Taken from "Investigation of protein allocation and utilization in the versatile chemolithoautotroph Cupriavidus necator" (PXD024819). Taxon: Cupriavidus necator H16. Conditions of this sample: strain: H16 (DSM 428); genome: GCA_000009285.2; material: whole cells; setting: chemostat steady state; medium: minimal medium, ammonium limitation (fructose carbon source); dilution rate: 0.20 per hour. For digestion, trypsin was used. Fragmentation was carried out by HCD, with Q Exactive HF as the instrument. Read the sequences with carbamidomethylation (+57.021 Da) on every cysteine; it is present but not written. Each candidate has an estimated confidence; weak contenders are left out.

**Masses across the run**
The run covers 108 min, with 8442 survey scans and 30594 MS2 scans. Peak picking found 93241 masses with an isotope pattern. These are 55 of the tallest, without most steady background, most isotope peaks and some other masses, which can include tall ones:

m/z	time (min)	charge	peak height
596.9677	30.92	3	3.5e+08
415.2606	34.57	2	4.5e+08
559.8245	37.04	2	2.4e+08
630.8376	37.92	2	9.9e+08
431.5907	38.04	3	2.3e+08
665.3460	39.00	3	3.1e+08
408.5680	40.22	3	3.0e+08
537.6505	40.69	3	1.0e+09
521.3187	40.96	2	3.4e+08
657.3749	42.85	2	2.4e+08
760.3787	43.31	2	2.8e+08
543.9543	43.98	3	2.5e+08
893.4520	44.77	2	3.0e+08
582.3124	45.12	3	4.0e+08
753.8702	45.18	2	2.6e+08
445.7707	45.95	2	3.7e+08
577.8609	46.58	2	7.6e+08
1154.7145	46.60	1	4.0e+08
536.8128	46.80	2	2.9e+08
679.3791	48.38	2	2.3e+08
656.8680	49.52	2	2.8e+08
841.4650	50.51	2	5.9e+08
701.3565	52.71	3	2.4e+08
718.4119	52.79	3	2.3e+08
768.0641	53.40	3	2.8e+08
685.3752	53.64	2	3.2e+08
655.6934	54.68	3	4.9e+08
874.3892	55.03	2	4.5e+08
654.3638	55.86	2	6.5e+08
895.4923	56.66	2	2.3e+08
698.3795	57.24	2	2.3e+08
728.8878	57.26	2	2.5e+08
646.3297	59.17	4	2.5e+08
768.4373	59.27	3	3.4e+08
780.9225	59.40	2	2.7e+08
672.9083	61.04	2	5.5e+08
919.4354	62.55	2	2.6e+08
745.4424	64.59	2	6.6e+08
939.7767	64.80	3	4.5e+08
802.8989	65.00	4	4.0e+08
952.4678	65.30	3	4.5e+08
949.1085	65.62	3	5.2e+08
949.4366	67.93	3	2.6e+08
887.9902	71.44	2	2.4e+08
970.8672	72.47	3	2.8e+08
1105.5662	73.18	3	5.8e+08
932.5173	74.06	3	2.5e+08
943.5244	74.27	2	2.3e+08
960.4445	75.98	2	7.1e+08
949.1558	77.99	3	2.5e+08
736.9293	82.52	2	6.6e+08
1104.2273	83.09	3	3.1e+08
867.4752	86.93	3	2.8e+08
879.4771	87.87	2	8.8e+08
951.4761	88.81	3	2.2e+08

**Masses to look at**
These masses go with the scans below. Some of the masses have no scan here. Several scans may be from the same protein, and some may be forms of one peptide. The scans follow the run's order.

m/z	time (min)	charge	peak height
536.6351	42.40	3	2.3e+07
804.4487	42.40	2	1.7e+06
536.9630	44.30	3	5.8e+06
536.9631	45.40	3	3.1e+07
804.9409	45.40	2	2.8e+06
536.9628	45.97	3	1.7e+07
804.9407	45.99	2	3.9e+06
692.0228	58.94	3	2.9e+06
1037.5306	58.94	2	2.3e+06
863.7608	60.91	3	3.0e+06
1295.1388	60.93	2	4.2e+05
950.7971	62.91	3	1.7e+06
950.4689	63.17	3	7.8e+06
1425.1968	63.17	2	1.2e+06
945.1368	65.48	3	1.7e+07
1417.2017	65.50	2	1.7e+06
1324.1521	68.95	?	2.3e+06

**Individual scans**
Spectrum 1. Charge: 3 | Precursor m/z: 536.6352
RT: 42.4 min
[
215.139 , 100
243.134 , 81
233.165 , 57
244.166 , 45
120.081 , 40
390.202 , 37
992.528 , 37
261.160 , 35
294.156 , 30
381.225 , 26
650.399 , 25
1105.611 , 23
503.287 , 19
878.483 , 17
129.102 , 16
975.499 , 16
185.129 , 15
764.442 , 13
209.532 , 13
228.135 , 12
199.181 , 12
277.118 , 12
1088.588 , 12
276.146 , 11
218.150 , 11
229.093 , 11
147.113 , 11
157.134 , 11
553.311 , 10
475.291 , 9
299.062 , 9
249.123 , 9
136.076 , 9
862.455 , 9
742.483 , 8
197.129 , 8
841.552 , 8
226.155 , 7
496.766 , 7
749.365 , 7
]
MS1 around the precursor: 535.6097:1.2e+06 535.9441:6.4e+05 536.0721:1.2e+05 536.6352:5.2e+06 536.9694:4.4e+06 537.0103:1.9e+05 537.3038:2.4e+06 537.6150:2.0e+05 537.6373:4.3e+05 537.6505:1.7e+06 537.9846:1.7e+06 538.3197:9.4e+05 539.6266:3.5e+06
Rank 1: LEFIINNNIGVHPK, probability 99%
Protein: Phosphoenolpyruvate synthase (ppsA, Q0KA33)
Annotated peaks:
120.081,immonium F
129.102,y1-18
147.113,y1
215.139,a2
226.155,y2-18
228.135,int(IN)
229.093,int(NN)
233.165,int(FI-28)
243.134,b2
244.166,y2
249.123,int(EF-28)
261.160,int(FI)
277.118,int(EF)
294.156,int(GVH)
381.225,y3
390.202,b3
475.291,a4
496.766,y9(2+)
503.287,b4
553.311,y10(2+)
650.399,y6
764.442,y7
878.483,y8
975.499,y9-17
992.528,y9
1088.588,y10-17
1105.611,y10

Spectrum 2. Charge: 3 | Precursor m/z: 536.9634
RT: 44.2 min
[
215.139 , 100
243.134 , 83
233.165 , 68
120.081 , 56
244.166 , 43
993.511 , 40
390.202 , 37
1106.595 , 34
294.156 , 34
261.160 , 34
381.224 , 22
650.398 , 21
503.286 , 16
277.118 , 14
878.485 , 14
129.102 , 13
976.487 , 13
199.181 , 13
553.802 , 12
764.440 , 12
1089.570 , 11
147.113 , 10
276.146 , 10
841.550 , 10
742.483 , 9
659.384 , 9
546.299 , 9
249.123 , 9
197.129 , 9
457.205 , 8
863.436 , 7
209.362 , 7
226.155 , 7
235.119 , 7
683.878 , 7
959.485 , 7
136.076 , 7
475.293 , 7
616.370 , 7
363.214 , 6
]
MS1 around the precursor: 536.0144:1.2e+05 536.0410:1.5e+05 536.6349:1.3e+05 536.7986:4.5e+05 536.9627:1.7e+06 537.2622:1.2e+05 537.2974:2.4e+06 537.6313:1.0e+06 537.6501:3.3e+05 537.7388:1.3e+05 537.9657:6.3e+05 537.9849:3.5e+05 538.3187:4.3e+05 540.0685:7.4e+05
Compared with scan 1, this peptide measures about 0.98 Da heavier. Shared peaks include scan 1's b3, b4, y1, y2, y3, y6, y7 and y8. Moved by the same mass, divided by the ion's charge: that scan's y9 to 993.511, y10 to 1106.595, y10(2+) to 553.802.
Rank 1: LEFIIN(+0.98)NNIGVHPK, probability 95%
Protein: Phosphoenolpyruvate synthase (ppsA, Q0KA33)
Annotated peaks:
120.081,immonium F
129.102,y1-18
147.113,y1
215.139,a2
226.155,y2-18
233.165,int(FI-28)
235.119,int(HP)
243.134,b2
244.166,y2
249.123,int(EF-28)
261.160,int(FI)
277.118,int(EF)
294.156,int(GVH)
363.214,y3-18
381.224,y3
390.202,b3
457.205,int(IN(+0.98)NN)
475.293,a4
503.286,b4
553.802,y10(2+)
616.370,b5
650.398,y6
683.878,y12(2+)
764.440,y7
878.485,y8
959.485,b8
976.487,y9-17
993.511,y9
1089.570,y10-17
1106.595,y10

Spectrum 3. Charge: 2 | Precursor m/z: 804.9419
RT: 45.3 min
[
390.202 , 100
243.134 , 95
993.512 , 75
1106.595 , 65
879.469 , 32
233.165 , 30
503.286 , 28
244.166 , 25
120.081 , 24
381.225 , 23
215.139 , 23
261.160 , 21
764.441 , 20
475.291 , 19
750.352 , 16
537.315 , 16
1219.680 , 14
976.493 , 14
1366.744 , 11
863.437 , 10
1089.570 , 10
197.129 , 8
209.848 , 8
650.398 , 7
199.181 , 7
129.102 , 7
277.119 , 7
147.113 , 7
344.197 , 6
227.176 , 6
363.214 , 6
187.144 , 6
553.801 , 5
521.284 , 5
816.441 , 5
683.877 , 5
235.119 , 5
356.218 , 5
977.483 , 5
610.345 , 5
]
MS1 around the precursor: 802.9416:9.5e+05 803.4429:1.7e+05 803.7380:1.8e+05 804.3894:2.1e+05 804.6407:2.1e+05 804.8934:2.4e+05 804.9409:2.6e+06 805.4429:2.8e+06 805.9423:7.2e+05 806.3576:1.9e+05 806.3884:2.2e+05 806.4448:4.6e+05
Same neutral mass as scan 2, at another charge. A modification may sit on another residue here, which would move the fragments between the two sites. Shared peaks include that scan's y2, y3, y6, y7, y9, y10, y10(2+) and y12(2+).
Rank 1: LEFIINN(+0.98)NIGVHPK, probability 95%
Protein: Phosphoenolpyruvate synthase (ppsA, Q0KA33)
Annotated peaks:
120.081,immonium F
129.102,y1-18
147.113,y1
199.181,int(II-28)
215.139,a2
227.176,int(II)
233.165,int(FI-28)
235.119,int(HP)
243.134,b2
244.166,y2
261.160,int(FI)
277.119,int(EF)
363.214,y3-18
381.225,y3
390.202,b3
475.291,a4
503.286,b4
537.315,y5
553.801,y10(2+)
610.345,y11(2+)
650.398,y6
683.877,y12(2+)
764.441,y7
879.469,y8
976.493,y9-17
993.512,y9
1089.570,y10-17
1106.595,y10
1219.680,y11
1366.744,y12

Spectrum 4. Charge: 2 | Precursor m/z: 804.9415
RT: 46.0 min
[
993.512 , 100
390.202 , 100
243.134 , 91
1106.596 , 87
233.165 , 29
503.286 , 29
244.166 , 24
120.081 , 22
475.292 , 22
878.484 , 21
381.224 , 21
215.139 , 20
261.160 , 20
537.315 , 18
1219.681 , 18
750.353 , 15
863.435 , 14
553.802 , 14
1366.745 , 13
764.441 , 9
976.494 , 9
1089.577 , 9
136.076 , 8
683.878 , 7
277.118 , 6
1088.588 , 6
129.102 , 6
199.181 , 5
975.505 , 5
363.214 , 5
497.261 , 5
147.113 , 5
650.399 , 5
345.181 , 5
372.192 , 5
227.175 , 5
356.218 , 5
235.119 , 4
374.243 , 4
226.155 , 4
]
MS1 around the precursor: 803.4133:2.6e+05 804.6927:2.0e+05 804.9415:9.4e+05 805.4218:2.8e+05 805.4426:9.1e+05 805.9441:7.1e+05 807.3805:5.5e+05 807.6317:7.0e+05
Same neutral mass as scan 2, at another charge, but 2 min later. The peaks in common include that scan's y3, y6, y7, y8, y9, y10, y10(2+) and y12(2+).
Rank 1: LEFIIN(+0.98)NNIGVHPK, probability 90%; else LEFIINN(+0.98)NIGVHPK, probability 5%
Same sequence; the site is what is uncertain.
Protein: Phosphoenolpyruvate synthase (ppsA, Q0KA33)
Annotated peaks for the first candidate:
120.081,immonium F
129.102,y1-18
147.113,y1
199.181,int(II-28)
215.139,a2
226.155,y2-18
227.175,int(II)
233.165,int(FI-28)
235.119,int(HP)
243.134,b2
244.166,y2
261.160,int(FI)
277.118,int(EF)
363.214,y3-18
372.192,b3-18
374.243,int(FII)
381.224,y3
390.202,b3
475.292,a4
497.261,y9(2+)
503.286,b4
537.315,y5
553.802,y10(2+)
650.399,y6
683.878,y12(2+)
764.441,y7
878.484,y8
976.494,y9-17
993.512,y9
1089.577,y10-17
1106.596,y10
1219.681,y11
1366.745,y12

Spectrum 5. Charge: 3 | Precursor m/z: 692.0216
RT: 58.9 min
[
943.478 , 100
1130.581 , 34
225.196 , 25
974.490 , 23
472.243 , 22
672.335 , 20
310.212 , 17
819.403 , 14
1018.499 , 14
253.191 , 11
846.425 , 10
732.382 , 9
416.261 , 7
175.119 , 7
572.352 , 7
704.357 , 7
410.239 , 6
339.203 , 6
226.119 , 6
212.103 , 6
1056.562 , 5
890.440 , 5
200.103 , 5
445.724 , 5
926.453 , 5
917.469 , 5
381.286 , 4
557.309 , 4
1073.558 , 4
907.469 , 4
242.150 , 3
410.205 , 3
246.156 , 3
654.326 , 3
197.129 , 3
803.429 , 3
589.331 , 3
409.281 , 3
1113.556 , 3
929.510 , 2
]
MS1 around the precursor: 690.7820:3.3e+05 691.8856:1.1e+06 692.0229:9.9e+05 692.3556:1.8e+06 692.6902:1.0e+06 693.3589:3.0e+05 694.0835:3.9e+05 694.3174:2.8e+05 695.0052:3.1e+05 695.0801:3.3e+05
Rank 1: PQLAFDFAQIPNCGVGLAR, probability 99%
Protein: Phosphoenolpyruvate synthase (ppsA, Q0KA33)
Annotated peaks:
175.119,y1
200.103,int(AQ)
212.103,int(PN)
226.119,b2
242.150,int(QL)
246.156,y2
339.203,b3
410.239,b4
416.261,y4
472.243,y9(2+)
557.309,b5
572.352,y6
654.326,b6-18
672.335,b6
732.382,y7
819.403,b7
846.425,y8
890.440,b8
926.453,y9-17
943.478,y9
1018.499,b9
1056.562,y10

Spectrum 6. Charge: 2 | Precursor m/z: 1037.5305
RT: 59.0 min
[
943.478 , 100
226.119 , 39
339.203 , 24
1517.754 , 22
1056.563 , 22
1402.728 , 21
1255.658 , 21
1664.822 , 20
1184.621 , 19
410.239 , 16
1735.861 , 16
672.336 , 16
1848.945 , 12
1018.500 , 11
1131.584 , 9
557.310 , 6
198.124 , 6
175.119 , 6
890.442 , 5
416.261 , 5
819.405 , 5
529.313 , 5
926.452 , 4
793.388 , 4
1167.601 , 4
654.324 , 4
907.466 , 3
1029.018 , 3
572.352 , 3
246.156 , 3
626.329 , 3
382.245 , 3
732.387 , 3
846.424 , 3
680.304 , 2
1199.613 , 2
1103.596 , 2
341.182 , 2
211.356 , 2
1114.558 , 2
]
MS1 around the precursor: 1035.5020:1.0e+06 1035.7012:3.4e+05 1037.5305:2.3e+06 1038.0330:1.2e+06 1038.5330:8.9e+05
The same neutral mass as scan 5, at another charge and at about the same time. Shared peaks include that scan's y1, y2, y4, y6, y7, y8, y9 and y10.
Rank 1: PQLAFDFAQIPNCGVGLAR, probability 99%
Protein: Phosphoenolpyruvate synthase (ppsA, Q0KA33)
Annotated peaks:
175.119,y1
198.124,a2
226.119,b2
246.156,y2
339.203,b3
382.245,a4
410.239,b4
416.261,y4
529.313,a5
557.310,b5
572.352,y6
654.324,b6-18
672.336,b6
732.387,y7
819.405,b7
846.424,y8
890.442,b8
926.452,y9-17
943.478,y9
1018.500,b9
1029.018,parent-17(2+)
1056.563,y10
1103.596,a10
1114.558,b10-17
1131.584,b10
1167.601,y11-17
1184.621,y11
1255.658,y12
1402.728,y13
1517.754,y14
1664.822,y15
1735.861,y16
1848.945,y17

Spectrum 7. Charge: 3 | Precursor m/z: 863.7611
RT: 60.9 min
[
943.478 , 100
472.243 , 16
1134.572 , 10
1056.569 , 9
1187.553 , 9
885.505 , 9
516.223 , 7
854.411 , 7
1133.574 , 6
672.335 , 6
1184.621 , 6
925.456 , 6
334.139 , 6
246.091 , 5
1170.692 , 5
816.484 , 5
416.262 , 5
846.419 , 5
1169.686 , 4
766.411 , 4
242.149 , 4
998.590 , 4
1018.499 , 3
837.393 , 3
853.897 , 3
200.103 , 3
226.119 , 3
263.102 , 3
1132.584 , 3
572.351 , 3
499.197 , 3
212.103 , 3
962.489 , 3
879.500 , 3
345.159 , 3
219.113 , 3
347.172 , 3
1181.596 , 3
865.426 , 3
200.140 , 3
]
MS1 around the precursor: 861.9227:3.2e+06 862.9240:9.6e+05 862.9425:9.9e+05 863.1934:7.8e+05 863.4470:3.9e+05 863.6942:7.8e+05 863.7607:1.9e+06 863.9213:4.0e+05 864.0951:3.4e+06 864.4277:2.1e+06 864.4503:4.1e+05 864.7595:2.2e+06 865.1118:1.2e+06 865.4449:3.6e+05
Compared with scan 6, the neutral mass is about 515.22 Da heavier. Shared peaks include that scan's y4, y6, y8, y9, y10 and y11. Moved by the same mass: that scan's b3 to 854.411 (b8 here), b4 to 925.456 (b9 here), b6 to 1187.553 (b11 here).
Rank 1: MNVGNPQLAFDFAQIPNCGVGLAR, probability 99%
Protein: Phosphoenolpyruvate synthase (ppsA, Q0KA33)
Annotated peaks:
200.103,int(AQ)
212.103,int(NP)
219.113,int(AF)
226.119,int(PQ)
242.149,int(QL)
246.091,b2
263.102,int(FD)
334.139,int(AFD)
345.159,b3
347.172,int(FAQ)
416.262,y4
472.243,y9(2+)
499.197,b5-17
516.223,b5
572.351,y6
672.335,int(PQLAFD)
837.393,b8-17
846.419,y8
854.411,b8
925.456,b9
943.478,y9
1056.569,y10
1184.621,y11
1187.553,b11

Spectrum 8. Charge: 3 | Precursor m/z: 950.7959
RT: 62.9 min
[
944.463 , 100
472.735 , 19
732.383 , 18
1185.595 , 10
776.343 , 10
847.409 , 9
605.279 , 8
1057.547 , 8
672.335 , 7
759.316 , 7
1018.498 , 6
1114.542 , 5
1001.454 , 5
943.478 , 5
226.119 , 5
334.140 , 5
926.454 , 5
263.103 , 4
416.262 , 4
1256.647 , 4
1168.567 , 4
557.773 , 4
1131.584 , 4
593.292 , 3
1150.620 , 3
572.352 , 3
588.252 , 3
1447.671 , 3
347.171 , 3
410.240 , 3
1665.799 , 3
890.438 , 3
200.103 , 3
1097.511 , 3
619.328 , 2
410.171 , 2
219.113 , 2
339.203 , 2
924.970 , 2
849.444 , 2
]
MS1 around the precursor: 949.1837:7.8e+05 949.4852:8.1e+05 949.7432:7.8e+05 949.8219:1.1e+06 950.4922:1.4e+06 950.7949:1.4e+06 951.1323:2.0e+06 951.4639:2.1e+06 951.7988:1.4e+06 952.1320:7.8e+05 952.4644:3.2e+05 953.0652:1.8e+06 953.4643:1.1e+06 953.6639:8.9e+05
Relative to scan 6, the neutral mass is about 776.32 Da heavier. The peaks in common include scan 6's y4, y6 and y7.
Rank 1: LMM(+15.99)NVGNPQLAFDFAQIPN(+0.98)CGVGLAR, probability 60%; else LM(+15.99)MNVGNPQLAFDFAQIPN(+0.98)CGVGLAR, probability 35%
Same sequence; the site is what is uncertain.
Protein: Phosphoenolpyruvate synthase (ppsA, Q0KA33)
Annotated peaks for the first candidate:
200.103,int(AQ)
219.113,int(AF)
226.119,int(PQ)
263.103,int(FD)
334.140,int(AFD)
339.203,int(PQL)
347.171,int(FAQ)
410.171,int(FDF)
410.240,int(PQLA)
416.262,y4
472.735,y9(2+)
572.352,y6
588.252,b5-17
605.279,b5
672.335,int(PQLAFD)
732.383,y7
759.316,b7-17
776.343,b7
847.409,y8
944.463,y9
1001.454,b9
1057.547,y10
1097.511,b10-17
1114.542,b10
1256.647,y12
1447.671,b13

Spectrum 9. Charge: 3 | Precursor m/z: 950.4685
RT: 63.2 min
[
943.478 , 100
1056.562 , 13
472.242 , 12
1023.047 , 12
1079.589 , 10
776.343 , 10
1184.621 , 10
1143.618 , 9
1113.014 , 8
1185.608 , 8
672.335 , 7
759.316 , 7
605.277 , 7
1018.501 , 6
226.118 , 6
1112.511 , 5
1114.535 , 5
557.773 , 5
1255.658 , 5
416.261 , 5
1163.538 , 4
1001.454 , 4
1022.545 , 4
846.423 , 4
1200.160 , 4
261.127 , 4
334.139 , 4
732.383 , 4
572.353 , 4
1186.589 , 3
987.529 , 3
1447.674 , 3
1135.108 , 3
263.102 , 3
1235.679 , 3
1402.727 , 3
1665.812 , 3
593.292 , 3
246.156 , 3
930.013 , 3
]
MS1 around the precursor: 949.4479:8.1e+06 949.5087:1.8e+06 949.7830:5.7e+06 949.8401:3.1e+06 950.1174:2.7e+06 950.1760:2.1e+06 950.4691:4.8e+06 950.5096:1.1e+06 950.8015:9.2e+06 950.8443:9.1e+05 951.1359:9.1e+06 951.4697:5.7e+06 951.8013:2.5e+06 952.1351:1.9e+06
Compared with scan 7, the neutral mass is about 260.12 Da heavier. Shared peaks include that scan's y4, y6, y8, y9, y9(2+), y10 and y11. Shifted by that mass: scan 7's b3 to 605.277 (b5 here), b5 to 776.343 (b7 here), b8 to 1114.535 (b10 here), b11 to 1447.674 (b13 here).
Rank 1: LM(+15.99)MNVGNPQLAFDFAQIPNCGVGLAR, probability 90%; else LMM(+15.99)NVGNPQLAFDFAQIPNCGVGLAR, probability 10%
Same sequence; the site is what is uncertain.
Protein: Phosphoenolpyruvate synthase (ppsA, Q0KA33)
Annotated peaks for the first candidate:
226.118,int(PQ)
246.156,y2
261.127,b2
263.102,int(FD)
334.139,int(AFD)
416.261,y4
472.242,y9(2+)
572.353,y6
605.277,b5
672.335,int(PQLAFD)
732.383,y7
759.316,b7-17
776.343,b7
846.423,y8
943.478,y9
1001.454,b9
1056.562,y10
1114.535,b10
1184.621,y11
1255.658,y12
1402.727,y13
1447.674,b13

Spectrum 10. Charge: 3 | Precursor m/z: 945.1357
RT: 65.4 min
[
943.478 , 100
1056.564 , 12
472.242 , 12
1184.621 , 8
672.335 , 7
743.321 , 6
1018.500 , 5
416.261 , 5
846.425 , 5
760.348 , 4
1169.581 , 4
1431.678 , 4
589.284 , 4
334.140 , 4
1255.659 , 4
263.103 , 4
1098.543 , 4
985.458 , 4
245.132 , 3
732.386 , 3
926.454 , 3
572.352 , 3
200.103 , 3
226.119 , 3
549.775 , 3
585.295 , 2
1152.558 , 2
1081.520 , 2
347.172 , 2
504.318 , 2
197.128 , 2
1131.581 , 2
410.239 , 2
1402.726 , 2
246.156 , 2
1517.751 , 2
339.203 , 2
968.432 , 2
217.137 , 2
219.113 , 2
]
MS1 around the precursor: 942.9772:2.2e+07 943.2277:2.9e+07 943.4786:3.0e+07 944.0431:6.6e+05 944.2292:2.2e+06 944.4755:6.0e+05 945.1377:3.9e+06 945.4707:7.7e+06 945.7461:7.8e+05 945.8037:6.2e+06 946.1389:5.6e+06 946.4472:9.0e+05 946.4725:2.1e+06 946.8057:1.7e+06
Compared with scan 9, the neutral mass is about 16.00 Da lighter. The peaks in common include scan 9's y7, y8, y9, y9(2+), y10, y11, y12 and y13. Shifted by that mass: scan 9's b2 to 245.132, b5 to 589.284, b7 to 760.348, b9 to 985.458, b10 to 1098.543.
Rank 1: LMMNVGNPQLAFDFAQIPNCGVGLAR, probability 99%
Protein: Phosphoenolpyruvate synthase (ppsA, Q0KA33)
Annotated peaks:
200.103,int(AQ)
217.137,a2
219.113,int(AF)
226.119,int(PQ)
245.132,b2
246.156,y2
263.103,int(FD)
334.140,int(AFD)
339.203,int(PQL)
347.172,int(FAQ)
410.239,int(PQLA)
416.261,y4
472.242,y9(2+)
572.352,y6
589.284,b5
672.335,int(PQLAFD)
732.386,y7
743.321,b7-17
760.348,b7
846.425,y8
926.454,y9-17
943.478,y9
968.432,b9-17
985.458,b9
1056.564,y10
1081.520,b10-17
1098.543,b10
1152.558,b11-17
1169.581,b11
1184.621,y11
1255.659,y12
1402.726,y13
1431.678,b13
1517.751,y14

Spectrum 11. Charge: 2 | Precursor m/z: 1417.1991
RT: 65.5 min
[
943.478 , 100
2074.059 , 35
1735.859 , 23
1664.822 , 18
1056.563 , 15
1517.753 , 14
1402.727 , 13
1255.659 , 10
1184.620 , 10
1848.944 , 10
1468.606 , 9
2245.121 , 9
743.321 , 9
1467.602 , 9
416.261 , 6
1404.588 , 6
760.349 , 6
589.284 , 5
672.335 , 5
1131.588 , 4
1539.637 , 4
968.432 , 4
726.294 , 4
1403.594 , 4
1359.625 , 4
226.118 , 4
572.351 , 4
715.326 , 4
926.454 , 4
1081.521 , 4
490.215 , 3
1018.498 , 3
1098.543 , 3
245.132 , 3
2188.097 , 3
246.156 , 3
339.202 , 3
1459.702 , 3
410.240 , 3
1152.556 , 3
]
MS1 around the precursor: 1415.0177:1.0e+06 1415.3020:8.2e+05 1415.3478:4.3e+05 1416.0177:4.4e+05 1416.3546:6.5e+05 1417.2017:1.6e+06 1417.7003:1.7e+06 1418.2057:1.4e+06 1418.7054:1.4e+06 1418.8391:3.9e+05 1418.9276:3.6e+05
Same neutral mass as scan 10, in a different charge state and at about the same time. Recurring here: scan 10's y4, y6, y9, y10, y11, y12, y13 and y14.
Rank 1: LMMNVGNPQLAFDFAQIPNCGVGLAR, probability 99%
Protein: Phosphoenolpyruvate synthase (ppsA, Q0KA33)
Annotated peaks:
226.118,int(PQ)
245.132,b2
246.156,y2
339.202,int(PQL)
410.240,int(PQLA)
416.261,y4
490.215,b4
572.351,y6
589.284,b5
672.335,int(PQLAFD)
743.321,b7-17
760.349,b7
926.454,y9-17
943.478,y9
968.432,b9-17
1056.563,y10
1081.521,b10-17
1098.543,b10
1152.556,b11-17
1184.620,y11
1255.659,y12
1402.727,y13
1517.753,y14
1664.822,y15
1735.859,y16
1848.944,y17
2074.059,y19
2188.097,y20
2245.121,y21

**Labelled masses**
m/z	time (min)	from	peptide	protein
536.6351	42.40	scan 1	LEFIINNNIGVHPK	ppsA
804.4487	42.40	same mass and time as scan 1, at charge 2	LEFIINNNIGVHPK	ppsA
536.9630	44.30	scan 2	LEFIIN(+0.98)NNIGVHPK	ppsA
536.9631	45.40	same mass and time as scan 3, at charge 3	LEFIINN(+0.98)NIGVHPK	ppsA
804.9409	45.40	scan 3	LEFIINN(+0.98)NIGVHPK	ppsA
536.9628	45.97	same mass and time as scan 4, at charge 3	LEFIIN(+0.98)NNIGVHPK (site uncertain)	ppsA
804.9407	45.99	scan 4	LEFIIN(+0.98)NNIGVHPK (site uncertain)	ppsA
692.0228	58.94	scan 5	PQLAFDFAQIPNCGVGLAR	ppsA
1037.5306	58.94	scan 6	PQLAFDFAQIPNCGVGLAR	ppsA
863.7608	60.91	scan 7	MNVGNPQLAFDFAQIPNCGVGLAR	ppsA
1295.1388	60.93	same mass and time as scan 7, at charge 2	MNVGNPQLAFDFAQIPNCGVGLAR	ppsA
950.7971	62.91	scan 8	LMM(+15.99)NVGNPQLAFDFAQIPN(+0.98)CGVGLAR (site uncertain)	ppsA
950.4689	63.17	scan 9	LM(+15.99)MNVGNPQLAFDFAQIPNCGVGLAR (site uncertain)	ppsA
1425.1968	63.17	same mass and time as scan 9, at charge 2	LM(+15.99)MNVGNPQLAFDFAQIPNCGVGLAR (site uncertain)	ppsA
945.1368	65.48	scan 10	LMMNVGNPQLAFDFAQIPNCGVGLAR	ppsA
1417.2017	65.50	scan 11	LMMNVGNPQLAFDFAQIPNCGVGLAR	ppsA
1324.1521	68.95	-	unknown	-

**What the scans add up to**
- Scans 1, 2, 3, 4, 5, 6, 7, 8, 9, 10 and 11: 4 peptides of Phosphoenolpyruvate synthase (ppsA, Q0KA33). These scans cover residues 489-528 of its 794 residues.